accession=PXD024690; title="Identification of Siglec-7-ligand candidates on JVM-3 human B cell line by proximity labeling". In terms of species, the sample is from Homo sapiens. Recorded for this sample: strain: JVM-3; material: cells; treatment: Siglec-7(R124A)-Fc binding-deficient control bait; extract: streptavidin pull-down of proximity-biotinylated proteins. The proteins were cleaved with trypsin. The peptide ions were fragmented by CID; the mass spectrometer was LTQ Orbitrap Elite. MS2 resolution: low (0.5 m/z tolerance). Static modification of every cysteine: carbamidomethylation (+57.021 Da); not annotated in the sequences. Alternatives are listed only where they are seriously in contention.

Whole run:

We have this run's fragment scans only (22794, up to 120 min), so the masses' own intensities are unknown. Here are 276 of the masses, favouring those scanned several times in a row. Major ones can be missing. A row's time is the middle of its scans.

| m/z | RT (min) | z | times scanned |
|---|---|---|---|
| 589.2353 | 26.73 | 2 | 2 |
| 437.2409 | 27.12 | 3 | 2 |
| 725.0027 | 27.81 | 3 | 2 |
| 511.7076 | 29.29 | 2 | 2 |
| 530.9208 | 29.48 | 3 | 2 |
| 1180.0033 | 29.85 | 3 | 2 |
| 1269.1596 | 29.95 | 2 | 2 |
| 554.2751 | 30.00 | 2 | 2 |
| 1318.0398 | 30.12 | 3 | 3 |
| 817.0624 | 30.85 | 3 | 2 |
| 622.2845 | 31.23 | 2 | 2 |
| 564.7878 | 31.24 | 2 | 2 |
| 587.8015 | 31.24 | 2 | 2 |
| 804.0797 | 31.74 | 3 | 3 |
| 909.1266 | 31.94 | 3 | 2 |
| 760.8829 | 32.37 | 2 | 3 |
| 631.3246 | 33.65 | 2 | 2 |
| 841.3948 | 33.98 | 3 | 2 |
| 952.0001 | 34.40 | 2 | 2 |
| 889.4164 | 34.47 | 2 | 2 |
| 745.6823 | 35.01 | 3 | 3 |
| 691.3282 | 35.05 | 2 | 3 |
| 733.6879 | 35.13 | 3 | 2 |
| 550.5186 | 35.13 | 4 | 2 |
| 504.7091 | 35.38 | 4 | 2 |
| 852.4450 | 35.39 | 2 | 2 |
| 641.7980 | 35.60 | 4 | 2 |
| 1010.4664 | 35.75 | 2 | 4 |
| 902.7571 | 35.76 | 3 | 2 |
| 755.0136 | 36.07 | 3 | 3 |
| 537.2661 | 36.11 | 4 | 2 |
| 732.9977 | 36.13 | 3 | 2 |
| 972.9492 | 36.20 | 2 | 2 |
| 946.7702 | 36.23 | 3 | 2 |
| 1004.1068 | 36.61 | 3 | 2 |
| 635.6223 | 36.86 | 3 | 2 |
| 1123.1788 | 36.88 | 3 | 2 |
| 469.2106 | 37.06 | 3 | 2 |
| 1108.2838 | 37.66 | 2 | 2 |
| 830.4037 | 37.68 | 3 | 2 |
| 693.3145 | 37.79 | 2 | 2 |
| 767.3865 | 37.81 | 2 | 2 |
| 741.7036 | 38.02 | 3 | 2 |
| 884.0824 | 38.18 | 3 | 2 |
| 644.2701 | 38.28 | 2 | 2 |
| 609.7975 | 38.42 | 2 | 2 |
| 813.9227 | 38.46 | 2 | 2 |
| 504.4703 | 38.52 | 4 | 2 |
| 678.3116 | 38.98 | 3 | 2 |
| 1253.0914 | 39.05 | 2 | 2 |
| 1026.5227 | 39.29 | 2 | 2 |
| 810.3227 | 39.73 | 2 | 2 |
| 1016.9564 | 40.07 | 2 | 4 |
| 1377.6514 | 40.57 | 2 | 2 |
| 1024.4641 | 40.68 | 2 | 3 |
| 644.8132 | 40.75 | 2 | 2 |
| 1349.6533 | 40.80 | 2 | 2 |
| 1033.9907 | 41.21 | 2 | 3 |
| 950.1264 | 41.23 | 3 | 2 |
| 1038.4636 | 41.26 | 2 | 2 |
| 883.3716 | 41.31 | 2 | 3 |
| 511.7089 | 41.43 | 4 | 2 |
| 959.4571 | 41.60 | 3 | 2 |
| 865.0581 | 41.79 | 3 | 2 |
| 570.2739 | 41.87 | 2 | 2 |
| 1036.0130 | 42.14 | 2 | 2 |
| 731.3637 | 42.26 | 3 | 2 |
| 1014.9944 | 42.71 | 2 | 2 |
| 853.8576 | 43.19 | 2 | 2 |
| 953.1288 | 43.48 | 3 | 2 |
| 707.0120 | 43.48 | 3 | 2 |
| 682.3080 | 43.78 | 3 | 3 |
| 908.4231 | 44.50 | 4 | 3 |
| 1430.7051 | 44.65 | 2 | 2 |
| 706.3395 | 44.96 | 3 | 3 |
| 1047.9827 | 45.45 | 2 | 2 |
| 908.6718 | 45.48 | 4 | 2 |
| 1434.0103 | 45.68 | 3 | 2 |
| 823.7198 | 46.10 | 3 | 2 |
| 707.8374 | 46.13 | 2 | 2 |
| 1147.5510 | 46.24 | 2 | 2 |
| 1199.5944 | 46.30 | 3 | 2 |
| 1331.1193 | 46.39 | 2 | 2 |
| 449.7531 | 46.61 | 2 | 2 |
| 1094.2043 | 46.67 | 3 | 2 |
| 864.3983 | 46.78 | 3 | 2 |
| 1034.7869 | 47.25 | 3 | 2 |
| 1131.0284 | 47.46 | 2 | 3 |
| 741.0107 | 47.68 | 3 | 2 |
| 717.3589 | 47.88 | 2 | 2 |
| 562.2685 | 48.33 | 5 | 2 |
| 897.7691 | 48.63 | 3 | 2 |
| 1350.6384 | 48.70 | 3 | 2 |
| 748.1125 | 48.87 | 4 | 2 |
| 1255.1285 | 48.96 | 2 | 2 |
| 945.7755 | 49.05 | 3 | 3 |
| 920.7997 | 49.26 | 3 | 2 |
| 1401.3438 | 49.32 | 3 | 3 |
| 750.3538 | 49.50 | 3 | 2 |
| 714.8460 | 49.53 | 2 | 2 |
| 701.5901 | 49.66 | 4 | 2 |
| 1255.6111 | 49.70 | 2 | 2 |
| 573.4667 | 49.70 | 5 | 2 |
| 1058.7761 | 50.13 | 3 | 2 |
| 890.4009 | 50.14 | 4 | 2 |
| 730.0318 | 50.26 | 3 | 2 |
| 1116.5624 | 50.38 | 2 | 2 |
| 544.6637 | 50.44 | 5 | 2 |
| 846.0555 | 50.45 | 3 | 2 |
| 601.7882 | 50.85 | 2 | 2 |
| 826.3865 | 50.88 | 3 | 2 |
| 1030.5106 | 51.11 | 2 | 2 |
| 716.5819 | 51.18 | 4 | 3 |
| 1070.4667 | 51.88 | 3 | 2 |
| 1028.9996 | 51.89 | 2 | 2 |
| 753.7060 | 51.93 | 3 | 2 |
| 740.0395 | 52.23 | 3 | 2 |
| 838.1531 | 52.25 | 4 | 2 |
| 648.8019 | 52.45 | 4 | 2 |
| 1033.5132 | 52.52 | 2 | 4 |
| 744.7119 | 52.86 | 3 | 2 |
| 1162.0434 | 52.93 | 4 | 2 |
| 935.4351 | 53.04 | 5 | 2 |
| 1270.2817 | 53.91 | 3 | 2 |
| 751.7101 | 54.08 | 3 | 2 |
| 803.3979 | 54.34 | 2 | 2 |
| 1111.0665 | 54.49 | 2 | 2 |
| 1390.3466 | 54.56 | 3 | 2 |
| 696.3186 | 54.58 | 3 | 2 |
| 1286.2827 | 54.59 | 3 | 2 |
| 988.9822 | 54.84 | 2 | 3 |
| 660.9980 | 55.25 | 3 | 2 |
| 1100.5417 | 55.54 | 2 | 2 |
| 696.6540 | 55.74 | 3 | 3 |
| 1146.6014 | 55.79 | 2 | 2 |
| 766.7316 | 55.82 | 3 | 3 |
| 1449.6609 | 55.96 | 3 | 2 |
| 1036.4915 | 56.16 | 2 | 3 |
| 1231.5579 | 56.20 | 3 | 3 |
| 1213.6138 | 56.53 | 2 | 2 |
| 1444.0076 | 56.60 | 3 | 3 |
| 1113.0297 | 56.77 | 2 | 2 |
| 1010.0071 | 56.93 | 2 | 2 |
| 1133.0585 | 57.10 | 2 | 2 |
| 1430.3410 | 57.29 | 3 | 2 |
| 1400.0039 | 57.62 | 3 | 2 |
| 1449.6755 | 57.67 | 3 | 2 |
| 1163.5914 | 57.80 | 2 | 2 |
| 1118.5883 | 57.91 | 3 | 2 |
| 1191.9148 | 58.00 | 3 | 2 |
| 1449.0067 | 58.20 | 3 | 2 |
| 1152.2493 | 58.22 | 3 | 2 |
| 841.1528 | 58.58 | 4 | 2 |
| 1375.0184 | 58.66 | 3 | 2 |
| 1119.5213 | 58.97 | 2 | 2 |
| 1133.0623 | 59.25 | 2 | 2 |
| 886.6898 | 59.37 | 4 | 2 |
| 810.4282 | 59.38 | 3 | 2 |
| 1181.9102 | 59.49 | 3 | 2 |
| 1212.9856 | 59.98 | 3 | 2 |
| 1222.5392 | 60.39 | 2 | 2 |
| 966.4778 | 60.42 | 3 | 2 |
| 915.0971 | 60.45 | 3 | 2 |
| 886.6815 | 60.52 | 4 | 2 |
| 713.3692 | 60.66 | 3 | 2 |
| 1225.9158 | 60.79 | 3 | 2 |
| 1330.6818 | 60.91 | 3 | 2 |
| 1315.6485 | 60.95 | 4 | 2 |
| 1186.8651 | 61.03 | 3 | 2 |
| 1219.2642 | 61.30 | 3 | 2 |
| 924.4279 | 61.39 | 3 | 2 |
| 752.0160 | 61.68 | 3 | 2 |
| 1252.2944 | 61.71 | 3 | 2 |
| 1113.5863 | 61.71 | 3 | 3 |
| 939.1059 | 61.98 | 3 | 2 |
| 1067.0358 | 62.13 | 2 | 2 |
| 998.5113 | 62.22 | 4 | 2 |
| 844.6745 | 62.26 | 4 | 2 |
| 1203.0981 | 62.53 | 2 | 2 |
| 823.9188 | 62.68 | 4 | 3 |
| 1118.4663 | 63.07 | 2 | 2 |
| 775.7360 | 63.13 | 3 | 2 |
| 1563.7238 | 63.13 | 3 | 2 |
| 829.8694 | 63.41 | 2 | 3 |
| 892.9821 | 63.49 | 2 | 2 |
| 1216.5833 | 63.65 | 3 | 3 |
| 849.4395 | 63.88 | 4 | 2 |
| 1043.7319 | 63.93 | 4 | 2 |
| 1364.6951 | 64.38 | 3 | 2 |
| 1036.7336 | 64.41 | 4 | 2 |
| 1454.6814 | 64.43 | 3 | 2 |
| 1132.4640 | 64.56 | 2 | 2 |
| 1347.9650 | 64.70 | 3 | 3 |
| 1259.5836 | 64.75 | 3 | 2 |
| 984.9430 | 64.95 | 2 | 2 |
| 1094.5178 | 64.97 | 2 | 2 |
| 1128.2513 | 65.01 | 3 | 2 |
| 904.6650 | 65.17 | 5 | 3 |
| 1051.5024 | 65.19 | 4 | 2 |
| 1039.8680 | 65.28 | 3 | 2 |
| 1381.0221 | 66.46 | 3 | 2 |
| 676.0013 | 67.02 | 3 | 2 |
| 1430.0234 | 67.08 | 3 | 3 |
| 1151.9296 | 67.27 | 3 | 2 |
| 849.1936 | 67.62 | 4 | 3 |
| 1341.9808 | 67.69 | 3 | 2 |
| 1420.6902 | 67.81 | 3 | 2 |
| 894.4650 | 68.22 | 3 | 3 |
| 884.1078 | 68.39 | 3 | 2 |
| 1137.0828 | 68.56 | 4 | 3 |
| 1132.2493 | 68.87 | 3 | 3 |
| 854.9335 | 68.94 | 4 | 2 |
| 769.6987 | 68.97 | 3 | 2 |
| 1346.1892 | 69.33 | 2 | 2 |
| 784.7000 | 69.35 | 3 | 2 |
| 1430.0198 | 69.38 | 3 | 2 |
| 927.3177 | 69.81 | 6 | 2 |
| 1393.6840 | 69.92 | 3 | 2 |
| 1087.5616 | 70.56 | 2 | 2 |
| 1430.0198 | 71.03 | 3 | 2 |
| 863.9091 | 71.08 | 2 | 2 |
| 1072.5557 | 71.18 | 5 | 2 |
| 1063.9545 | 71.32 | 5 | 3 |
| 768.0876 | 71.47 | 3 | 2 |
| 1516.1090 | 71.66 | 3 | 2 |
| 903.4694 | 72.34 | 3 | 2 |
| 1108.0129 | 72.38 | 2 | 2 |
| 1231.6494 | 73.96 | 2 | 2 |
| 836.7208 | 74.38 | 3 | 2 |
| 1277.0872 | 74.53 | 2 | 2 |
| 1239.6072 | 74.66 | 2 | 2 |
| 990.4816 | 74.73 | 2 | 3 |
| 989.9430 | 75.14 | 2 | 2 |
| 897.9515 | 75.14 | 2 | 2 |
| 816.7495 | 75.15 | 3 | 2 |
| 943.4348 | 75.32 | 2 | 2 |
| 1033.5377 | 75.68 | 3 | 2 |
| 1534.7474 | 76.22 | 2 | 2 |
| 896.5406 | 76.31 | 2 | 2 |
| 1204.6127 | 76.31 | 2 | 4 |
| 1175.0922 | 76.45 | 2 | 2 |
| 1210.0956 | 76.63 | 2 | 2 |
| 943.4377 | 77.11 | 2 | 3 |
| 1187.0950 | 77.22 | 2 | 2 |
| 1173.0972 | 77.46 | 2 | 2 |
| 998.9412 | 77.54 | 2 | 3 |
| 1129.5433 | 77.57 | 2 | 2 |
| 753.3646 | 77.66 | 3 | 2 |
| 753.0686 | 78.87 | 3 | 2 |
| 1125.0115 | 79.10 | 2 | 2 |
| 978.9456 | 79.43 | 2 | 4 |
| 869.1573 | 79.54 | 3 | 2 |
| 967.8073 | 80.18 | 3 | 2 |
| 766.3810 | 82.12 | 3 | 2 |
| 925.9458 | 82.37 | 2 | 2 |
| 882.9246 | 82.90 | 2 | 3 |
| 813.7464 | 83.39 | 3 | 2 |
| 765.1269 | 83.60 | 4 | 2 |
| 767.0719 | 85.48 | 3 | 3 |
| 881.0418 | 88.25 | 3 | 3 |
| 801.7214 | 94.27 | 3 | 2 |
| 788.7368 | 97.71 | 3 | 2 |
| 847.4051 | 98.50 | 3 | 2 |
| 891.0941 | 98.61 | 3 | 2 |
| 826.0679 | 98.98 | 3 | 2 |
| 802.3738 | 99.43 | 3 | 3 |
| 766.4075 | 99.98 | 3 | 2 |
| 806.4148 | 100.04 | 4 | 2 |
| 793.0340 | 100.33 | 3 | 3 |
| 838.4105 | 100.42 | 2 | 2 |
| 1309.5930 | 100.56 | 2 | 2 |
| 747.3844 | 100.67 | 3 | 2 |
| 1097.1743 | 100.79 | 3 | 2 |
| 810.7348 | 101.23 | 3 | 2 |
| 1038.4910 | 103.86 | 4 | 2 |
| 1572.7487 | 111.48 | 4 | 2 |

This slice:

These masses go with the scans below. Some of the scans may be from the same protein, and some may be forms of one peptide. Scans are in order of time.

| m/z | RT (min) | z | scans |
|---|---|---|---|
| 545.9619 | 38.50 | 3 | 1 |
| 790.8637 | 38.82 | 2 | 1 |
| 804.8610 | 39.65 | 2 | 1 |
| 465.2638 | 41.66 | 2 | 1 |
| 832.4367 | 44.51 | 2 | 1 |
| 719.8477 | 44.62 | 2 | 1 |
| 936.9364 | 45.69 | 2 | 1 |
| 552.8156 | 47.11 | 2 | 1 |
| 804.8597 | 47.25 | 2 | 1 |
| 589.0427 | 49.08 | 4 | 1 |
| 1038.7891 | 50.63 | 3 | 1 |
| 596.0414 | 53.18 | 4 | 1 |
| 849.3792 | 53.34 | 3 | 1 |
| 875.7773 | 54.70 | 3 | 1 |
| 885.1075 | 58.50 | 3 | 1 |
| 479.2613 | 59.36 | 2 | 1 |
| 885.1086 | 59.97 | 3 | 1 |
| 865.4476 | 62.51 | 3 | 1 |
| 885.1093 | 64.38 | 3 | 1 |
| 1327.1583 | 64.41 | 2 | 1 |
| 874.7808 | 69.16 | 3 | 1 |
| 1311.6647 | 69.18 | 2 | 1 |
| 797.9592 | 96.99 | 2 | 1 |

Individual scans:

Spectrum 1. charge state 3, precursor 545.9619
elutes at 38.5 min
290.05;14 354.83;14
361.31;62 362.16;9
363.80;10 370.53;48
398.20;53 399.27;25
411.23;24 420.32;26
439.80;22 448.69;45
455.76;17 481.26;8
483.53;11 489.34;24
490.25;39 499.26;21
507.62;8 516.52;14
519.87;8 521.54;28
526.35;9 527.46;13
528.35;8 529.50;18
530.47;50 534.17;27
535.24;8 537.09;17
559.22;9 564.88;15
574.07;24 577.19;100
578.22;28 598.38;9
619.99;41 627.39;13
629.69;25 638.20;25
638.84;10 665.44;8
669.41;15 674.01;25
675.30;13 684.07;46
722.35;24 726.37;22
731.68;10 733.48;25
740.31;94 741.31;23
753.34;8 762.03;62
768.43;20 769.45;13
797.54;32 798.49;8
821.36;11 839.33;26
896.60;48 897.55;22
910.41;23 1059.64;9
Fragment assignments:
y2	290.05
y3	361.31
y4	490.25
y5	577.19
y6	740.31
y7	839.33
y7 2+	420.32
y8	910.41
y8 2+	455.76
y11 2+	619.99
y12 2+	669.41
b4	398.20
b5	526.35
b6	627.39
b7	726.37
b7 2+	363.80
b8	797.54
b9	896.60
b9 2+	448.69
b10	1059.64
b10 2+	530.47
b11 2+	574.07
b13 2+	674.01
b14 2+	731.68
y5-H2O	559.22
y6-H2O or b14-H2O 2+	722.35
y3 iso1	362.16
y5 iso1	578.22
y6 iso1	741.31
b8 iso1	798.49
b9 iso1	897.55
Candidate peptides: {"KLGVQTVAVYSEADR": "high"}
From: Methylcrotonoyl-CoA carboxylase subunit alpha, mitochondrial (MCCC1, Q96RQ3)

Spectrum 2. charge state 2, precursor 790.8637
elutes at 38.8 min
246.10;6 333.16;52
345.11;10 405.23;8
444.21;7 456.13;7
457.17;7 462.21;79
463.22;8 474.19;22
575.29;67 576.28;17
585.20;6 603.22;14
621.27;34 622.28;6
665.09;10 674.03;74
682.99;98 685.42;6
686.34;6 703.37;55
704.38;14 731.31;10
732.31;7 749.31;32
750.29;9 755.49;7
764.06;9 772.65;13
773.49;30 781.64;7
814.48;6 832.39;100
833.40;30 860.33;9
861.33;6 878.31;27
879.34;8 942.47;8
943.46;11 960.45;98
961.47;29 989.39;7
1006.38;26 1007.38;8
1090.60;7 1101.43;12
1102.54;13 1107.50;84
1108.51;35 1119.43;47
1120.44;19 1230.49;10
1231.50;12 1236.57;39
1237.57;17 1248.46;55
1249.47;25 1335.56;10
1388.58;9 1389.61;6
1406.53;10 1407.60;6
Fragment assignments:
y2	246.10
y3	333.16
y4	462.21
y5	575.29
y6	703.37
y7	832.39
y8	960.45
y9	1107.50
y10	1236.57
y11 2+	682.99
b3	345.11
b4	474.19
b5	621.27
b6	749.31
b7	878.31
b8	1006.38
b9	1119.43
b10	1248.46
b11	1335.56
b12	1406.53
y4-H2O	444.21
y6-H2O	685.42
y6-NH3	686.34
y7-H2O	814.48
y8-H2O	942.47
y8-NH3	943.46
y9-NH3	1090.60
b4-H2O	456.13
b5-H2O	603.22
b6-H2O	731.31
b7-H2O	860.33
b8-NH3	989.39
b9-H2O	1101.43
b9-NH3	1102.54
b10-H2O	1230.49
b10-NH3	1231.50
b12-H2O	1388.58
y4 iso1	463.22
y5 iso1	576.28
b5 iso1	622.28
y6 iso1	704.38
b6 iso1	750.29
y7 iso1	833.40
b7 iso1	879.34
y8 iso1	961.47
b8 iso1	1007.38
y9 iso1	1108.51
b9 iso1	1120.44
y10 iso1	1237.57
b10 iso1	1249.47
b12 iso1	1407.60
Candidate peptides: {"SEQEFQEQLESAR": "high"}
From: Methylcrotonoyl-CoA carboxylase subunit alpha, mitochondrial (MCCC1, Q96RQ3)

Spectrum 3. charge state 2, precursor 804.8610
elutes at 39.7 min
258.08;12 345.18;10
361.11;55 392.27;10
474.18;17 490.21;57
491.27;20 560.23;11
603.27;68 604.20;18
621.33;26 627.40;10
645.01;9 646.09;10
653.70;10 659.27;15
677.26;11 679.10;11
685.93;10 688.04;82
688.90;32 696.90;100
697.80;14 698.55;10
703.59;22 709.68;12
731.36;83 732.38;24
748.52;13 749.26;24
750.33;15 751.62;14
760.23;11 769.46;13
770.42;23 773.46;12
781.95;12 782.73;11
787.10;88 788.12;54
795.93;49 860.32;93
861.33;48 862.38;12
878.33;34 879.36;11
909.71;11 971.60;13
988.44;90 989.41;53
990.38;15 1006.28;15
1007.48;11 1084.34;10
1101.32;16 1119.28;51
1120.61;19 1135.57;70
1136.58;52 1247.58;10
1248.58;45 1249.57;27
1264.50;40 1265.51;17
Relative to scan 2, this peptide measures about 27.99 Da heavier. Recurring here: scan 2's b3, b4, b5, b6, b7, b8 and b10. Moved by the same mass: that scan's y3 to 361.11, y4 to 490.21, y5 to 603.27, y6 to 731.36, y7 to 860.32.
Fragment assignments:
y3	361.11
y4	490.21
y5	603.27
y6	731.36
y7	860.32
y8	988.44
y9	1135.57
y10	1264.50
y11 2+	696.90
b3	345.18
b4	474.18
b5	621.33
b6	749.26
b7	878.33
b8	1006.28
b10	1248.58
precursor-H2O 2+	795.93
y4 iso1	491.27
y6 iso1	732.38
y7 iso1	861.33
b7 iso1	879.36
y8 iso1	989.41
b8 iso1	1007.48
y9 iso1	1136.58
b10 iso1	1249.57
y10 iso1	1265.51
Candidate peptides: {"SEQEFQEQLES[+27.9949]AR": "fairly high"}
From: Methylcrotonoyl-CoA carboxylase subunit alpha, mitochondrial (MCCC1, Q96RQ3)

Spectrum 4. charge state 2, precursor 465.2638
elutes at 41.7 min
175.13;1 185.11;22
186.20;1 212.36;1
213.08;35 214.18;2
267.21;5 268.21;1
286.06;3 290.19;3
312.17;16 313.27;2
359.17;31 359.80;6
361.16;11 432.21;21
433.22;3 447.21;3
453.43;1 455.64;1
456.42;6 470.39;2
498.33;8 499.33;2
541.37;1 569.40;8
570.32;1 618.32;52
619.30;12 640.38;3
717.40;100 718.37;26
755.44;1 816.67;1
Fragment assignments:
y1	175.13
y2	290.19
y3	361.16
y4	432.21
y5	618.32
y6	717.40
y6 2+	359.17
b2	213.08
b3	312.17
b4	498.33
b5	569.40
b6	640.38
b7	755.44
a2	185.11
a4	470.39
precursor-H2O 2+	456.42
y4 iso1	433.22
b4 iso1	499.33
b5 iso1	570.32
y5 iso1	619.30
y6 iso1	718.37
Candidate peptides: {"LVVWAADR": "high"}
From: Methylcrotonoyl-CoA carboxylase subunit alpha, mitochondrial (MCCC1, Q96RQ3)

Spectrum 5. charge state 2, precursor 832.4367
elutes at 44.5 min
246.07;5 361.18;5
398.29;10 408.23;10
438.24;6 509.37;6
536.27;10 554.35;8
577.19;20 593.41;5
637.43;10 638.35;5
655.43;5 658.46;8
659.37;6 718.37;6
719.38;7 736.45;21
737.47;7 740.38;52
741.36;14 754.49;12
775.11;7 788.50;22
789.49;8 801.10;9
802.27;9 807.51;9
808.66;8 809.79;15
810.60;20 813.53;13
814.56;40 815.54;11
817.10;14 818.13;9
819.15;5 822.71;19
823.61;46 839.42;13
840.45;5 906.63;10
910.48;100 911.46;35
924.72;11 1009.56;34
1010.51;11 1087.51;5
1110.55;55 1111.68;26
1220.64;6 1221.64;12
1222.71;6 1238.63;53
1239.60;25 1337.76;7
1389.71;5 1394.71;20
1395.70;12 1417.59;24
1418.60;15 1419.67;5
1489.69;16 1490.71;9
Compared with scan 1, the neutral mass is about 27.99 Da heavier. The peaks in common include scan 1's y3, y5, y6, y7 and y8. Shifted by that mass: that scan's b5 to 554.35, b6 to 655.43, b7 to 754.49, b10 to 1087.51.
Fragment assignments:
y3	361.18
y5	577.19
y6	740.38
y7	839.42
y8	910.48
y9	1009.56
y10	1110.55
y11	1238.63
y12	1337.76
y13	1394.71
b5	554.35
b6	655.43
b7	754.49
b10	1087.51
b14	1489.69
y11-H2O	1220.64
y11-NH3	1221.64
b4-H2O	408.23
b5-H2O	536.27
b6-H2O	637.43
b7-H2O	736.45
b8-H2O	807.51
b9-H2O	906.63
a4	398.29
precursor-H2O 2+	823.61
y6 iso1	741.36
y7 iso1	840.45
y8 iso1	911.46
y9 iso1	1010.51
y10 iso1	1111.68
y11-NH3 iso1	1222.71
y11 iso1	1239.60
y13 iso1	1395.70
b14 iso1	1490.71
Candidate peptides: {"[+27.9949]-KLGVQTVAVYSEADR": "fairly high"}
From: Methylcrotonoyl-CoA carboxylase subunit alpha, mitochondrial (MCCC1, Q96RQ3)

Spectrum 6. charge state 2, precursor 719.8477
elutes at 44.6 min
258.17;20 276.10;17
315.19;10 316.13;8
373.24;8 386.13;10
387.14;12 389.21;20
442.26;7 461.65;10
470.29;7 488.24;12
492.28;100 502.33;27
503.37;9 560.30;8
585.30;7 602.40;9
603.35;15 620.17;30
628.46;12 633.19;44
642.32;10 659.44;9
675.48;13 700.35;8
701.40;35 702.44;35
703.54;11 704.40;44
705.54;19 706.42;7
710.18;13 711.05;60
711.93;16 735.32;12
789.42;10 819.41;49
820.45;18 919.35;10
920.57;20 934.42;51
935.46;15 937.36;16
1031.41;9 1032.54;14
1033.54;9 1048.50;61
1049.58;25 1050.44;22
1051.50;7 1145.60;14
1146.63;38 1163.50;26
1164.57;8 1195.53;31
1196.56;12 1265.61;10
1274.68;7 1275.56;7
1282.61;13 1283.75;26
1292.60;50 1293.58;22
Fragment assignments:
y2	276.10
y3	389.21
y4	502.33
y5	633.19
y6	704.40
y7	819.41
y8	934.42
y9	1048.50
y10	1195.53
y11	1282.61
b5	620.17
b6	735.32
b8	937.36
b10	1163.50
b11	1292.60
y2-H2O	258.17
y9-NH3	1031.41
b3-H2O	373.24
b4-NH3	488.24
b5-NH3	603.35
b8-H2O	919.35
b10-H2O	1145.60
b11-H2O	1274.68
b11-NH3	1275.56
precursor-H2O 2+	711.05
y4 iso1	503.37
y6 iso1	705.54
y7 iso1	820.45
y8 iso1	935.46
y9 iso1	1049.58
b10 iso1	1164.57
y10 iso1	1196.56
b11 iso1	1293.58
Candidate peptides: {"[+27.9949]-KSFNDDAMLIEK": "medium", "K[+27.9949]SFNDDAMLIEK": "very low"}
From: Methylcrotonoyl-CoA carboxylase subunit alpha, mitochondrial (MCCC1, Q96RQ3)

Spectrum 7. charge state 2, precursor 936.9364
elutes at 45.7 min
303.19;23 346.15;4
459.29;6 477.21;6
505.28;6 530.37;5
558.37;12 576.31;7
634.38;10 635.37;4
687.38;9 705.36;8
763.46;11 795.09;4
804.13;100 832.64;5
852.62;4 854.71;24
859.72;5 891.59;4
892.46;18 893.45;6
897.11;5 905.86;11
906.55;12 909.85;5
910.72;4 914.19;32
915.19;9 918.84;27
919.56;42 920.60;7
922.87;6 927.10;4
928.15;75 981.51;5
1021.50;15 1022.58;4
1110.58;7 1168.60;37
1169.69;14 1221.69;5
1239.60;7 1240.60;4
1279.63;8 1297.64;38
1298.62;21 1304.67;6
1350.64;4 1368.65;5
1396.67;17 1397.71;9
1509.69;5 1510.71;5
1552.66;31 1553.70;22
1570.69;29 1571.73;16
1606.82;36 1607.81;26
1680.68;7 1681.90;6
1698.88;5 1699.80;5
Fragment assignments:
y2	303.19
y4	505.28
y5	634.38
y6	763.46
y7	892.46
y8	1021.50
y9	1168.60
y10	1297.64
y11	1396.67
y12	1509.69
y13	1606.82
y13 2+	804.13
y14 2+	854.71
b4	477.21
b5	576.31
b6	705.36
b7	852.62
b8	981.51
b9	1110.58
b10	1239.60
b11	1368.65
b13	1570.69
b14	1698.88
y10-H2O	1279.63
b3-H2O	346.15
b4-H2O	459.29
b5-H2O	558.37
b6-H2O	687.38
b10-H2O	1221.69
b11-H2O	1350.64
b13-H2O	1552.66
b14-H2O	1680.68
precursor-H2O 2+	928.15
y5 iso1	635.37
y7 iso1	893.45
y8 iso1	1022.58
y9 iso1	1169.69
b10 iso1	1240.60
y10 iso1	1298.62
y11 iso1	1397.71
y12 iso1	1510.71
b13-H2O iso1	1553.70
b13 iso1	1571.73
y13 iso1	1607.81
b14 iso1	1699.80
Candidate peptides: {"[+27.9949]-HTPLVEFEEEESDKR": "fairly high"}
From: Methylcrotonoyl-CoA carboxylase subunit alpha, mitochondrial (MCCC1, Q96RQ3)

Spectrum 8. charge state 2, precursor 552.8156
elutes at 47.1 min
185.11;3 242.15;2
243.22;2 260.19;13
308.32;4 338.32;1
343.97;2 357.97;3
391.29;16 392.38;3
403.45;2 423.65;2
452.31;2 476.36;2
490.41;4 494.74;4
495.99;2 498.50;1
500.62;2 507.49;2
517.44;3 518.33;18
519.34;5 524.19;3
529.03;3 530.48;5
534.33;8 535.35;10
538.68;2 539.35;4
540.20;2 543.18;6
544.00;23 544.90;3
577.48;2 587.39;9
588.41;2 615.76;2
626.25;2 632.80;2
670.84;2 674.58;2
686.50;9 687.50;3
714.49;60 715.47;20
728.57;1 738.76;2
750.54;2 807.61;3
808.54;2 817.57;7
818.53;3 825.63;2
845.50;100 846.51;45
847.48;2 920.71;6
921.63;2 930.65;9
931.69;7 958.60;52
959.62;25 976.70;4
Fragment assignments:
y2	260.19
y3	391.29
y5	587.39
y6	750.54
y7	807.61
y8	920.71
b1	185.11
b4	518.33
b6	714.49
b7	845.50
b8	958.60
y2-H2O	242.15
a6	686.50
a7	817.57
a8	930.65
precursor-H2O 2+	544.00
y3 iso1	392.38
b4 iso1	519.34
y5 iso1	588.41
b6 iso1	715.47
y7 iso1	808.54
b7 iso1	846.51
y8 iso1	921.63
b8 iso1	959.62
Candidate peptides: {"[+27.9949]-RIGYPVMIK": "fairly high"}
From: Methylcrotonoyl-CoA carboxylase subunit alpha, mitochondrial (MCCC1, Q96RQ3)

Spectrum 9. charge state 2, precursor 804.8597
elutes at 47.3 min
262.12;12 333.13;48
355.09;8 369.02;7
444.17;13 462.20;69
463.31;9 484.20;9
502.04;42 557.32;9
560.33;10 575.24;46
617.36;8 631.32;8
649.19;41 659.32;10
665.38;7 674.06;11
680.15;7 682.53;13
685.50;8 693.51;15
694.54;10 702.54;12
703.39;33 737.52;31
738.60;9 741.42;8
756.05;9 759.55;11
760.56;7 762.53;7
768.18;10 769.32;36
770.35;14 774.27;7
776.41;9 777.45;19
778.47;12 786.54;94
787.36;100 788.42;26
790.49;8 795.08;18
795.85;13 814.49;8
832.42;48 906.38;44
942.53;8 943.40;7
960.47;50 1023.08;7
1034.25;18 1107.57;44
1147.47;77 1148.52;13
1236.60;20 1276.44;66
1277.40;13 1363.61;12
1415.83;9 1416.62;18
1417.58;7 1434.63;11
Against scan 2, the neutral mass is about 27.99 Da heavier. Recurring here: scan 2's y3, y4, y5, y6, y7, y8, y9 and y10. Moved by the same mass: scan 2's b4 to 502.04, b5 to 649.19, b7 to 906.38, b8 to 1034.25, b9 to 1147.47.
Fragment assignments:
y3	333.13
y4	462.20
y5	575.24
y6	703.39
y7	832.42
y8	960.47
y9	1107.57
y10	1236.60
b4	502.04
b5	649.19
b7	906.38
b8	1034.25
b9	1147.47
b10	1276.44
b11	1363.61
b12	1434.63
y4-H2O	444.17
y5-H2O	557.32
y8-H2O	942.53
b3-H2O	355.09
b4-H2O	484.20
b5-H2O	631.32
b12-H2O	1416.62
y4 iso1	463.31
b9 iso1	1148.52
b10 iso1	1277.40
Candidate peptides: {"[+27.9949]-SEQEFQEQLESAR": "fairly high"}
From: Methylcrotonoyl-CoA carboxylase subunit alpha, mitochondrial (MCCC1, Q96RQ3)

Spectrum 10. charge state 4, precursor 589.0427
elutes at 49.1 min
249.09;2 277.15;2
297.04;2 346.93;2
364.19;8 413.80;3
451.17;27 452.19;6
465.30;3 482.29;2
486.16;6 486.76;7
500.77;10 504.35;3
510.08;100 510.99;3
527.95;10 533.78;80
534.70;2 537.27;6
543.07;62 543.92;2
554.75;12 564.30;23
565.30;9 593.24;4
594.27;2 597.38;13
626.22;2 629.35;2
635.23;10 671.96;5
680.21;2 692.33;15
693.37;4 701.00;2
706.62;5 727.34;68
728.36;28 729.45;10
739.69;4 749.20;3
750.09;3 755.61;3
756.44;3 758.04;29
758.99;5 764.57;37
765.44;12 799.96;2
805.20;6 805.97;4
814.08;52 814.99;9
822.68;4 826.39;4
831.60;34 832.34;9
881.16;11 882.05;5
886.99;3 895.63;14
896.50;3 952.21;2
Fragment assignments:
y3	451.17
y4	564.30
y5	727.34
y6	826.39
y13 2+	758.04
y14 2+	831.60
y14 3+	554.75
y15 2+	881.16
b4	465.30
b5	593.24
b6	692.33
b14 2+	764.57
b14 3+	510.08
b15 2+	814.08
b15 3+	543.07
b16 2+	895.63
b16 3+	597.38
y3 iso1	452.19
y4 iso1	565.30
b6 iso1	693.37
y5 iso1	728.36
Candidate peptides: {"HVEVQVFGDHHGNAVYLFER": "high"}
From: Methylcrotonoyl-CoA carboxylase subunit alpha, mitochondrial (MCCC1, Q96RQ3)

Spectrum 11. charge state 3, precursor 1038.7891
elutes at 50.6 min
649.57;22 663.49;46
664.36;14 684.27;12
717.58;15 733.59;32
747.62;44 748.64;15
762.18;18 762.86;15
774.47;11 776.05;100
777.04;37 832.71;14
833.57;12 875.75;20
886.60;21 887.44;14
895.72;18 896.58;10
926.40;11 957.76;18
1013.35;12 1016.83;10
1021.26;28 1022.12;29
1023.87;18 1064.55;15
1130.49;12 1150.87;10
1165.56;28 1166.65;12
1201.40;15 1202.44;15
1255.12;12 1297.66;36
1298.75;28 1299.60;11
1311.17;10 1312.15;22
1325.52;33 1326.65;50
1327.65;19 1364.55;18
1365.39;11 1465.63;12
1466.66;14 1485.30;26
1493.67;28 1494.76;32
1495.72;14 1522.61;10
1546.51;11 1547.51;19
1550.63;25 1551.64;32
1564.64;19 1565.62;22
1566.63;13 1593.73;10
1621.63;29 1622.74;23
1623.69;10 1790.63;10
Fragment assignments:
y8	1013.35
y11	1325.52
y11 2+	663.49
y13	1493.67
y13 2+	747.62
y14	1550.63
y14 2+	776.05
y15 2+	832.71
y16 2+	875.75
y17 2+	957.76
b6	684.27
b10	1130.49
b11	1201.40
b12	1364.55
b14	1564.64
b15	1621.63
b24 2+	1311.17
b12 iso1	1365.39
y13 iso1	1494.76
b14 iso1	1565.62
b15 iso1	1622.74
Candidate peptides: {"NSMHVDMADEAYSIGPAPSQQS[+27.9949]YLSMEK": "very low", "NSMHVDMADEAYSIGPAPSQQSYLS[+27.9949]MEK": "very low"}
From: Methylcrotonoyl-CoA carboxylase subunit alpha, mitochondrial (MCCC1, Q96RQ3), if the peptide is right

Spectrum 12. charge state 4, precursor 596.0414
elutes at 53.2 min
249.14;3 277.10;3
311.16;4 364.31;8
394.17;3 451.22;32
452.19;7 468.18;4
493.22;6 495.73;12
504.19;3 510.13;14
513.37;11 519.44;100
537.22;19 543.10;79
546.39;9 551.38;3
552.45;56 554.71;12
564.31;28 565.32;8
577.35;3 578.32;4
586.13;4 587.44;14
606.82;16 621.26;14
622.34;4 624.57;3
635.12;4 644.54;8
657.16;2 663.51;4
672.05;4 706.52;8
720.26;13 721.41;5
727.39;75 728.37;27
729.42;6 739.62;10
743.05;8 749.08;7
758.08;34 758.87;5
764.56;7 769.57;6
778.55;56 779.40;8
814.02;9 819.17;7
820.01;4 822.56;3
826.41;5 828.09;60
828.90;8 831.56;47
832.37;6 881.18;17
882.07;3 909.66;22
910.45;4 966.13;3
Compared with scan 10, the neutral mass is about 27.99 Da heavier. Shared peaks include that scan's y3, y4, y5, y6, y13 2+, y14 2+, y14 3+ and y15 2+. Moved by the same mass, divided by the ion's charge: scan 10's b4 to 493.22, b5 to 621.26, b6 to 720.26, b14 2+ to 778.55, b14 3+ to 519.44.
Fragment assignments:
y3	451.22
y4	564.31
y5	727.39
y5 2+	364.31
y6	826.41
y11 2+	672.05
y13 2+	758.08
y14 2+	831.56
y14 3+	554.71
y15 2+	881.18
y18 3+	706.52
y19 3+	739.62
b3	394.17
b4	493.22
b5	621.26
b5 2+	311.16
b6	720.26
b13 3+	495.73
b14 2+	778.55
b14 3+	519.44
b15 2+	828.09
b15 3+	552.45
b16 2+	909.66
b16 3+	606.82
b17 2+	966.13
y4-H2O or b15-H2O 3+	546.39
y3 iso1	452.19
y4 iso1	565.32
b5 iso1	622.34
b6 iso1	721.41
y5 iso1	728.37
Candidate peptides: {"[+27.9949]-HVEVQVFGDHHGNAVYLFER": "medium"}
From: Methylcrotonoyl-CoA carboxylase subunit alpha, mitochondrial (MCCC1, Q96RQ3), if the peptide is right

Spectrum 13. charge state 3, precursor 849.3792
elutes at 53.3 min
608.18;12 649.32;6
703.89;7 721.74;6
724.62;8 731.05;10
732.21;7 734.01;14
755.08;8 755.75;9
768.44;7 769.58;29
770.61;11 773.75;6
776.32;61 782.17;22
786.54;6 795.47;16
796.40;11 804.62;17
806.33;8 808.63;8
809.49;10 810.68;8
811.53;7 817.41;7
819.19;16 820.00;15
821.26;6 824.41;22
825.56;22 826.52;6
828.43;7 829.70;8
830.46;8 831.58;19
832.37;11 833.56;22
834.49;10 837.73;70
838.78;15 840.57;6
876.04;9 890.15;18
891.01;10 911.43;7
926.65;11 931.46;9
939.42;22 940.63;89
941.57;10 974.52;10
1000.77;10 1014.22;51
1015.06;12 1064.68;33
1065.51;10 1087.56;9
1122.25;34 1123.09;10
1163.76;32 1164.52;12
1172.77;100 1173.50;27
Fragment assignments:
y8	824.41
y9	939.42
y13 2+	734.01
y14 2+	769.58
y15 2+	833.56
y16 2+	890.15
y17 2+	940.63
y18 2+	1014.22
y19 2+	1064.68
y20 2+	1122.25
y21 2+	1172.77
b7	768.44
b13 2+	731.05
b14 2+	804.62
b6-H2O	649.32
Candidate peptides: {"AMTDTFTLQAHDQFS[+27.9949]PFSSSSGR": "very low", "AMTDTFTLQAHDQFSPFSSSS[+27.9949]GR": "very low", "AMTDTFTLQAHDQFSPFS[+27.9949]SSSGR": "very low", "AMTDTFTLQAHDQFSPFSS[+27.9949]SSGR": "very low"}
From: Methylcrotonoyl-CoA carboxylase subunit alpha, mitochondrial (MCCC1, Q96RQ3), if the peptide is right

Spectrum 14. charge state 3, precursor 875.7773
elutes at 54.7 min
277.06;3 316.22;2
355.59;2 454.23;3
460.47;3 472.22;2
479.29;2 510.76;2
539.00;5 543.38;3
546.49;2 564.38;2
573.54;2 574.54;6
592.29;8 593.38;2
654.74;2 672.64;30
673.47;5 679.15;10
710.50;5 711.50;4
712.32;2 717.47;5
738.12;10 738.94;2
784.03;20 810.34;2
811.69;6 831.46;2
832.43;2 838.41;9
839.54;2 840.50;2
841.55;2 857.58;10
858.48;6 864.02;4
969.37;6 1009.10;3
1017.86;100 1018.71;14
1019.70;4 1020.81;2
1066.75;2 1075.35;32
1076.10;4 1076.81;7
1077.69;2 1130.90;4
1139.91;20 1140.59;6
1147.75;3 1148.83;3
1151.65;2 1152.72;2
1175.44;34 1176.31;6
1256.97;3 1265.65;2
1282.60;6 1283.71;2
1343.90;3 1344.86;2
Fragment assignments:
y4	460.47
y5	573.54
y6	710.50
y10	1076.81
y10 2+	539.00
y11	1147.75
y13	1343.90
y13 2+	672.64
y14 2+	738.12
y15 2+	811.69
y18 2+	969.37
y19 2+	1017.86
y19 3+	679.15
y20 2+	1075.35
y21 2+	1139.91
y22 2+	1175.44
y22 3+	784.03
y23 2+	1256.97
y23 3+	838.41
b2	277.06
b5	592.29
b10	1151.65
b11	1282.60
b5 iso1	593.38
y10 iso1	1077.69
b11 iso1	1283.71
y13 iso1	1344.86
Candidate peptides: {"IYAEDPSNNFMPVAGPLVHLSTPR": "high"}
From: Methylcrotonoyl-CoA carboxylase subunit alpha, mitochondrial (MCCC1, Q96RQ3)

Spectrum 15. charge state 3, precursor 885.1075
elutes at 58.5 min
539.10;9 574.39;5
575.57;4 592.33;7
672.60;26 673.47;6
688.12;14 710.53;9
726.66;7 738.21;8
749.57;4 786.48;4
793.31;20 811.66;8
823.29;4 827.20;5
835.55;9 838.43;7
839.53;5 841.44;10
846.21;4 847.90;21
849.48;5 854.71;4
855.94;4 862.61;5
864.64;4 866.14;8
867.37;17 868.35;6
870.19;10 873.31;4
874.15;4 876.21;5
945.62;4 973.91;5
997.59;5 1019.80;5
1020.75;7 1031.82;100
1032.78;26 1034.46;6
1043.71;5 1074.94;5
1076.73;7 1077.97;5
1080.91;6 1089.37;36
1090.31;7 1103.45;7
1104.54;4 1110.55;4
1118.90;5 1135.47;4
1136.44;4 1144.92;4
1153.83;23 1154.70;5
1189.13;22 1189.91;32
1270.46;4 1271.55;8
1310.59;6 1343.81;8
Against scan 14, the neutral mass is about 27.99 Da heavier. Recurring here: scan 14's b5, y6, y10, y10 2+, y13, y13 2+, y14 2+ and y15 2+. Moved by the same mass, divided by the ion's charge: that scan's b11 to 1310.59, y19 2+ to 1031.82, y19 3+ to 688.12, y20 2+ to 1089.37, y21 2+ to 1153.83.
Fragment assignments:
y6	710.53
y9	1019.80
y10	1076.73
y10 2+	539.10
y13	1343.81
y13 2+	672.60
y14 2+	738.21
y15 2+	811.66
y19 2+	1031.82
y19 3+	688.12
y20 2+	1089.37
y21 2+	1153.83
y22 2+	1189.13
y22 3+	793.31
y23 3+	847.90
b5	592.33
b11	1310.59
b7-H2O	786.48
Candidate peptides: {"IYAEDPS[+27.9949]NNFMPVAGPLVHLSTPR": "fairly high"}
From: Methylcrotonoyl-CoA carboxylase subunit alpha, mitochondrial (MCCC1, Q96RQ3)

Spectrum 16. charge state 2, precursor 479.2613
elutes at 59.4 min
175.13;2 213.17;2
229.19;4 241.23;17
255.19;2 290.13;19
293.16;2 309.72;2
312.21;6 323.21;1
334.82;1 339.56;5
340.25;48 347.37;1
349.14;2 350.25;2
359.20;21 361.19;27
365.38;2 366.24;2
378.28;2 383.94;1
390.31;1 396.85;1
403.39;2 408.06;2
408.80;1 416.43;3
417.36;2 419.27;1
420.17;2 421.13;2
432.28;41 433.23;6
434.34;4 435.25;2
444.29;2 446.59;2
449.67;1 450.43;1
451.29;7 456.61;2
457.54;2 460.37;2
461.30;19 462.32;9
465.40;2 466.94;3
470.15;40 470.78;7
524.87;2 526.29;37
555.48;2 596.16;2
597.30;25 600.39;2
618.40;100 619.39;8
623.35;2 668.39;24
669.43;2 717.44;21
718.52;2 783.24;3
Against scan 4, this peptide measures about 28.00 Da heavier. The peaks in common include scan 4's y2, y3, y4, y5, y6 and y6 2+. Shifted by that mass: that scan's b2 to 241.23, b3 to 340.25, b4 to 526.29, b5 to 597.30, b6 to 668.39.
Fragment assignments:
y2	290.13
y3	361.19
y4	432.28
y5	618.40
y6	717.44
y6 2+	359.20
b2	241.23
b3	340.25
b4	526.29
b5	597.30
b6	668.39
y5-H2O	600.39
a2	213.17
a3	312.21
precursor-H2O 2+	470.15
y4 iso1	433.23
y5 iso1	619.39
b6 iso1	669.43
y6 iso1	718.52
Candidate peptides: {"[+27.9949]-LVVWAADR": "fairly high"}
From: Methylcrotonoyl-CoA carboxylase subunit alpha, mitochondrial (MCCC1, Q96RQ3)

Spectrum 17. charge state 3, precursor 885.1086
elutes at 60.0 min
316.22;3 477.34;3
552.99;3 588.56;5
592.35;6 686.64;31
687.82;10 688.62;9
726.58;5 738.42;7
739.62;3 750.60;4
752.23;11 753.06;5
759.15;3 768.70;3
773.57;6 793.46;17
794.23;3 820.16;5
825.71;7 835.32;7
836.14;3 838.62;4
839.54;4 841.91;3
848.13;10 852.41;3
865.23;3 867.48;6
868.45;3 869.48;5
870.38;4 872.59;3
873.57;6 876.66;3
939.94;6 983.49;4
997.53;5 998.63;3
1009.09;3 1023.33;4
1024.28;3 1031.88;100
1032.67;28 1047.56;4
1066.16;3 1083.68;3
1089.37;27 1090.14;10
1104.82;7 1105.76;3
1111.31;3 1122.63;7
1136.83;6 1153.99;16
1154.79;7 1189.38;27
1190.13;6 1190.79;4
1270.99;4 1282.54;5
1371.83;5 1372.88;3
The same precursor as scan 15. A modification may sit on another residue here, which would move the fragments between the two sites. Recurring here: scan 15's b5, y19 2+, y20 2+, y21 2+, y22 2+ and y22 3+.
Fragment assignments:
y6	738.42
y9	1047.56
y10	1104.82
y13	1371.83
y13 2+	686.64
y14 2+	752.23
y15 2+	825.71
y19 2+	1031.88
y20 2+	1089.37
y21 2+	1153.99
y22 2+	1189.38
y22 3+	793.46
b4	477.34
b5	592.35
b11	1282.54
b20 2+	1083.68
y6 iso1	739.62
y10 iso1	1105.76
y13 iso1	1372.88
Candidate peptides: {"IYAEDPSNNFMPVAGPLVHLS[+27.9949]TPR": "low", "IYAEDPSNNFMPVAGPLVHLST[+27.9949]PR": "very low"}
From: Methylcrotonoyl-CoA carboxylase subunit alpha, mitochondrial (MCCC1, Q96RQ3)

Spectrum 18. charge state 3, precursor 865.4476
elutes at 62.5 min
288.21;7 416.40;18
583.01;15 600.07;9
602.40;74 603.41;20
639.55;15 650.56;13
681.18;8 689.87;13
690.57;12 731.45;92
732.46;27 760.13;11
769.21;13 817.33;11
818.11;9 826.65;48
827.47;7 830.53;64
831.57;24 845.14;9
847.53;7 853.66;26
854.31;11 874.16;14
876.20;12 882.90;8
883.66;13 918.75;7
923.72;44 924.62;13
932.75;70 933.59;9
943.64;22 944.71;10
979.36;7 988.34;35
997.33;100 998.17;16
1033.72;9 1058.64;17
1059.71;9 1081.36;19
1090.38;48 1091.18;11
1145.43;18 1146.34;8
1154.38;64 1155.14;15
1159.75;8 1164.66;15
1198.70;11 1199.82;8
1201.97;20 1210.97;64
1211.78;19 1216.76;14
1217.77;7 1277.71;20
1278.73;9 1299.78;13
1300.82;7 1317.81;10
Fragment assignments:
y2	288.21
y3	416.40
y4	602.40
y5	731.45
y6	830.53
y7	943.64
y8	1058.64
y9	1159.75
y10	1216.76
y11	1317.81
b9	1033.72
b10	1164.66
b10 2+	583.01
b11	1277.71
b11 2+	639.55
b12 2+	689.87
b14 2+	769.21
b15 2+	826.65
b16 2+	882.90
b17 2+	932.75
b18 2+	997.33
b19 2+	1090.38
b20 2+	1154.38
b21 2+	1210.97
y10-H2O	1198.70
y11-H2O	1299.78
y11-H2O 2+	650.56
b14-H2O 2+	760.13
b16-H2O 2+	874.16
b17-H2O 2+	923.72
b18-H2O 2+	988.34
y4 iso1	603.41
y5 iso1	732.46
y6 iso1	831.57
y7 iso1	944.71
y8 iso1	1059.71
y10-H2O iso1	1199.82
y10 iso1	1217.77
b11 iso1	1278.73
y11-H2O iso1	1300.82
Candidate peptides: {"LQVEHPVTEMITGTDLVEWQLR": "high"}
From: Methylcrotonoyl-CoA carboxylase subunit alpha, mitochondrial (MCCC1, Q96RQ3)

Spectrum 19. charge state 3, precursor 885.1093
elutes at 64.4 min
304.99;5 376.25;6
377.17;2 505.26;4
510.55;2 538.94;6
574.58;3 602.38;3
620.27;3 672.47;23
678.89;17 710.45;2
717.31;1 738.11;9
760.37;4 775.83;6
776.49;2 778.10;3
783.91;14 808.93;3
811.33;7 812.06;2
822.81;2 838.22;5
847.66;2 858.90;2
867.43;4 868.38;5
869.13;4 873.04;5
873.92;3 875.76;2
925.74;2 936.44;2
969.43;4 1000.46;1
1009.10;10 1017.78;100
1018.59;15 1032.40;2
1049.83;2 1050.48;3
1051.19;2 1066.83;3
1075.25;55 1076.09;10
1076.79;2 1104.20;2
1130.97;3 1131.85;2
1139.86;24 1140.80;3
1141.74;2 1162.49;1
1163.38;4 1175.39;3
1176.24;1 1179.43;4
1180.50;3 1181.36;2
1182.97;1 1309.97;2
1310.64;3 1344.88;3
The same precursor as scan 15, but 6 min later. A modification may sit on another residue here, which would move the fragments between the two sites. Recurring here: that scan's b11, y10 2+, y13 2+ and y14 2+.
Fragment assignments:
y10 2+	538.94
y13 2+	672.47
y14 2+	738.11
y16 2+	868.38
y17 2+	925.74
y19 2+	1017.78
y19 3+	678.89
y20 2+	1075.25
y21 2+	1139.86
y22 2+	1175.39
y22 3+	783.91
b2	304.99
b3	376.25
b4	505.26
b5	620.27
b9	1032.40
b10	1179.43
b11	1310.64
b15-H2O 2+	808.93
b10 iso1	1180.50
Candidate peptides: {"[+27.9949]-IYAEDPSNNFMPVAGPLVHLSTPR": "fairly high"}
From: Methylcrotonoyl-CoA carboxylase subunit alpha, mitochondrial (MCCC1, Q96RQ3)

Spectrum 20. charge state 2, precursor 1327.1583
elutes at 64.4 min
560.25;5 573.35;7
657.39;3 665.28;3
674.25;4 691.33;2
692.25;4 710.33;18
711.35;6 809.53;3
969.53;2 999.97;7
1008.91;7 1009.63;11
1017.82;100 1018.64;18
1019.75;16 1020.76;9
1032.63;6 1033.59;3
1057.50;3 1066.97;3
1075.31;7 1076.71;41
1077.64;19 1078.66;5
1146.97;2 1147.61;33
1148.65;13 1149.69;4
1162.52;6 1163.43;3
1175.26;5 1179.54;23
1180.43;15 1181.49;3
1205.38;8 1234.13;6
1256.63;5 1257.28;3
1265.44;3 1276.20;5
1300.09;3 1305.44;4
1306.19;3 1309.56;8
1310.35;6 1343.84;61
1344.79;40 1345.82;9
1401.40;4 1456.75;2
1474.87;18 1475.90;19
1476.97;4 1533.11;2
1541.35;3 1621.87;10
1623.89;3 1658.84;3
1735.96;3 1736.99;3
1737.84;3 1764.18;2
The same neutral mass as scan 15, at another charge, but 6 min later. A modification may sit on another residue here, which would move the fragments between the two sites. Shared peaks include scan 15's y6, y10 and y13.
Fragment assignments:
y5	573.35
y6	710.33
y7	809.53
y10	1076.71
y11	1147.61
y13	1343.84
y14	1474.87
y15	1621.87
y16	1735.96
y19 2+	1017.82
y20 2+	1075.31
y22 2+	1175.26
y23 2+	1256.63
b10	1179.54
y14-H2O	1456.75
b10-NH3	1162.52
y6 iso1	711.35
y10 iso1	1077.64
y11 iso1	1148.65
b10-NH3 iso1	1163.43
b10 iso1	1180.43
y13 iso1	1344.79
y14 iso1	1475.90
y16 iso1	1736.99
Candidate peptides: {"[+27.9949]-IYAEDPSNNFMPVAGPLVHLSTPR": "fairly high"}
From: Methylcrotonoyl-CoA carboxylase subunit alpha, mitochondrial (MCCC1, Q96RQ3)

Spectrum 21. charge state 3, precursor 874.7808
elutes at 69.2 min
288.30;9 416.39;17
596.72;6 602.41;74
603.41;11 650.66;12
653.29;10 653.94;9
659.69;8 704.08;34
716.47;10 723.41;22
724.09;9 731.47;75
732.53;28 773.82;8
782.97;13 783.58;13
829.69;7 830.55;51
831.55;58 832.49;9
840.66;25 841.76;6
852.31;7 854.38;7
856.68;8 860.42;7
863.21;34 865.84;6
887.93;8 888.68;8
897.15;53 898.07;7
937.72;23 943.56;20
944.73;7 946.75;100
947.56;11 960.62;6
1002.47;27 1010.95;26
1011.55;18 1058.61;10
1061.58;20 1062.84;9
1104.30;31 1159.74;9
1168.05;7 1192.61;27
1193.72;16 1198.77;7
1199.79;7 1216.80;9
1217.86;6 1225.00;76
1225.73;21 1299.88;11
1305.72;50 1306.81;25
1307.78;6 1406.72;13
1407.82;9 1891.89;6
Compared with scan 18, the neutral mass is about 28.00 Da heavier. Shared peaks include that scan's y2, y4, y5, y6, y7, y8, y9 and y10. Shifted by that mass, divided by the ion's charge: scan 18's b9 to 1061.58, b10 to 1192.61, b10 2+ to 596.72, b11 to 1305.72, b11 2+ to 653.29.
Fragment assignments:
y2	288.30
y4	602.41
y5	731.47
y6	830.55
y7	943.56
y8	1058.61
y9	1159.74
y10	1216.80
y11 2+	659.69
b7	831.55
b9	1061.58
b10	1192.61
b10 2+	596.72
b11	1305.72
b11 2+	653.29
b12	1406.72
b12 2+	704.08
b14 2+	782.97
b15 2+	840.66
b16 2+	897.15
b17	1891.89
b17 2+	946.75
b18 2+	1010.95
b19 2+	1104.30
b21 2+	1225.00
y10-H2O	1198.77
y10-NH3	1199.79
y11-H2O 2+	650.66
b13-H2O 2+	723.41
b14-H2O 2+	773.82
y3 or b7 2+	416.39
b17-H2O 2+ or y16-NH3 2+	937.72
y4 iso1	603.41
b7 iso1	832.49
y7 iso1	944.73
b10 iso1	1193.72
y10 iso1	1217.86
b11 iso1	1306.81
b12 iso1	1407.82
Candidate peptides: {"[+27.9949]-LQVEHPVTEMITGTDLVEWQLR": "medium"}
From: Methylcrotonoyl-CoA carboxylase subunit alpha, mitochondrial (MCCC1, Q96RQ3), if the peptide is right

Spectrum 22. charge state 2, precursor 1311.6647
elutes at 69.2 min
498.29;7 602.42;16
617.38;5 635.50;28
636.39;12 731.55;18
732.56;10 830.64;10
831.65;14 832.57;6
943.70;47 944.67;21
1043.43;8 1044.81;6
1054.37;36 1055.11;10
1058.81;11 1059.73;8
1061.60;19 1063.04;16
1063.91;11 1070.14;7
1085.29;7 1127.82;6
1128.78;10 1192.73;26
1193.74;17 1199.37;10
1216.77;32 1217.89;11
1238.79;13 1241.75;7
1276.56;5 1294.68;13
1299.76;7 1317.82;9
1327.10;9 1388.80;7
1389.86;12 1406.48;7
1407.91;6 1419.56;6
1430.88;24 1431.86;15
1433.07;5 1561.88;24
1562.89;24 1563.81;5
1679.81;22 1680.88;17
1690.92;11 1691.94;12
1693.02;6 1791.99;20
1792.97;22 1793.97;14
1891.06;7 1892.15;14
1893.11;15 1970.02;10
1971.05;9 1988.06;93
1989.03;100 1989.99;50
Relative to scan 18, the neutral mass is about 27.99 Da heavier. Recurring here: that scan's y4, y5, y6, y7, y8, y10 and y11. Shifted by that mass: scan 18's b9 to 1061.60, b10 to 1192.73.
Fragment assignments:
y4	602.42
y5	731.55
y6	830.64
y7	943.70
y8	1058.81
y10	1216.77
y11	1317.82
y12	1430.88
y13	1561.88
y14	1690.92
y15	1791.99
y16	1891.06
y17	1988.06
y19 2+	1127.82
b4	498.29
b5	635.50
b9	1061.60
b10	1192.73
b15	1679.81
b17	1892.15
y11-H2O	1299.76
y17-H2O	1970.02
y18-H2O 2+	1054.37
b5-H2O	617.38
b12-H2O	1388.80
b12-NH3	1389.86
b7 or b15-H2O 2+	831.65
b5 iso1	636.39
y7 iso1	944.67
y8 iso1	1059.73
b10 iso1	1193.74
y10 iso1	1217.89
y12 iso1	1431.86
y13 iso1	1562.89
b15 iso1	1680.88
y14 iso1	1691.94
b17 iso1	1893.11
y17 iso1	1989.03
Candidate peptides: {"[+27.9949]-LQVEHPVTEMITGTDLVEWQLR": "fairly high"}
From: Methylcrotonoyl-CoA carboxylase subunit alpha, mitochondrial (MCCC1, Q96RQ3)

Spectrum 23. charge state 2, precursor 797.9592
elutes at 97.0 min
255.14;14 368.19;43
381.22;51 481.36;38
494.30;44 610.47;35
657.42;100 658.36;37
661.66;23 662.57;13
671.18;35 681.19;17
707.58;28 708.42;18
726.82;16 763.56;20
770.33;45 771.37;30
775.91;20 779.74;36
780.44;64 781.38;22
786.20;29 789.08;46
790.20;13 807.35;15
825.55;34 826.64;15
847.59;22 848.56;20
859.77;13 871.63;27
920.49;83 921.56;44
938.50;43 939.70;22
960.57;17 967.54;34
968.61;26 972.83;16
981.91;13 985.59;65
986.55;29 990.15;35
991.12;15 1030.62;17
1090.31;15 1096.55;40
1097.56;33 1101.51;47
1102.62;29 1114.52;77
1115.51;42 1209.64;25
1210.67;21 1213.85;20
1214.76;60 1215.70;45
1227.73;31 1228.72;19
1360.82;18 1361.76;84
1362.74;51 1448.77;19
Fragment assignments:
y3	381.22
y4	494.30
y5	657.42
y6	770.33
y7	871.63
y8	985.59
y9	1114.52
y10	1227.73
y11 2+	671.18
b2	255.14
b3	368.19
b4	481.36
b5	610.47
b7	825.55
b8	938.50
b9	1101.51
b10	1214.76
b11	1361.76
b12	1448.77
y10-H2O	1209.64
b7-H2O	807.35
precursor-H2O 2+	789.08
y5 iso1	658.36
b7 iso1	826.64
y8 iso1	986.55
b9 iso1	1102.62
y9 iso1	1115.51
y10-H2O iso1	1210.67
b10 iso1	1215.70
y10 iso1	1228.72
b11 iso1	1362.74
Candidate peptides: {"[+27.9949]-LIILENTIYLFSK": "fairly high"}
From: Methylcrotonoyl-CoA carboxylase subunit alpha, mitochondrial (MCCC1, Q96RQ3)

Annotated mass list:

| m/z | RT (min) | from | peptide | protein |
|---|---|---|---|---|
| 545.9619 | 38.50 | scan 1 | KLGVQTVAVYSEADR | MCCC1 |
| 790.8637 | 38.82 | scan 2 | SEQEFQEQLESAR | MCCC1 |
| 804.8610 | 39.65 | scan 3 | SEQEFQEQLES[+27.9949]AR | MCCC1 |
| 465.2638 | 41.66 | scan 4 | LVVWAADR | MCCC1 |
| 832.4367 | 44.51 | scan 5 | [+27.9949]-KLGVQTVAVYSEADR | MCCC1 |
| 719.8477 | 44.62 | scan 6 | [+27.9949]-KSFNDDAMLIEK (site uncertain) | MCCC1 |
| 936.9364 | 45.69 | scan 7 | [+27.9949]-HTPLVEFEEEESDKR | MCCC1 |
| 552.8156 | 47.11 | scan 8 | [+27.9949]-RIGYPVMIK | MCCC1 |
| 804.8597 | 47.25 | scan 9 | [+27.9949]-SEQEFQEQLESAR | MCCC1 |
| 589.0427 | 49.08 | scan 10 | HVEVQVFGDHHGNAVYLFER | MCCC1 |
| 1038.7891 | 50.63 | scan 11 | NSMHVDMADEAYSIGPAPSQQS[+27.9949]YLSMEK (only a guess) | MCCC1, if the peptide is right |
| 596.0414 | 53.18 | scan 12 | [+27.9949]-HVEVQVFGDHHGNAVYLFER (uncertain) | MCCC1, if the peptide is right |
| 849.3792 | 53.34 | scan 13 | AMTDTFTLQAHDQFS[+27.9949]PFSSSSGR (only a guess) | MCCC1, if the peptide is right |
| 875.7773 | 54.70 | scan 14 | IYAEDPSNNFMPVAGPLVHLSTPR | MCCC1 |
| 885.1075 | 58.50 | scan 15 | IYAEDPS[+27.9949]NNFMPVAGPLVHLSTPR | MCCC1 |
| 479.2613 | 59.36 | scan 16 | [+27.9949]-LVVWAADR | MCCC1 |
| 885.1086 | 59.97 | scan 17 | IYAEDPSNNFMPVAGPLVHLS[+27.9949]TPR (site uncertain) | MCCC1 |
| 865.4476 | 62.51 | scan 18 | LQVEHPVTEMITGTDLVEWQLR | MCCC1 |
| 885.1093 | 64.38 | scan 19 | [+27.9949]-IYAEDPSNNFMPVAGPLVHLSTPR | MCCC1 |
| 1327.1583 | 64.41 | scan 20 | [+27.9949]-IYAEDPSNNFMPVAGPLVHLSTPR | MCCC1 |
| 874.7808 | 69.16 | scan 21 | [+27.9949]-LQVEHPVTEMITGTDLVEWQLR (uncertain) | MCCC1, if the peptide is right |
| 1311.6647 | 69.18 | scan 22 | [+27.9949]-LQVEHPVTEMITGTDLVEWQLR | MCCC1 |
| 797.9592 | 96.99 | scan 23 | [+27.9949]-LIILENTIYLFSK | MCCC1 |

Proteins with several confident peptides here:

- Scans 1, 2, 3, 4, 5, 6, 7, 8, 9, 10, 14, 15, 16, 17, 18, 19, 20, 22 and 23: 10 peptides of Methylcrotonoyl-CoA carboxylase subunit alpha, mitochondrial (MCCC1, Q96RQ3). These scans cover residues 70-84, 197-205, 220-232, 237-248, 255-274, 340-361, 386-409, 437-444, 611-623 and 708-722 of its 725 residues. Scans 11, 12, 13 and 21 may belong here too.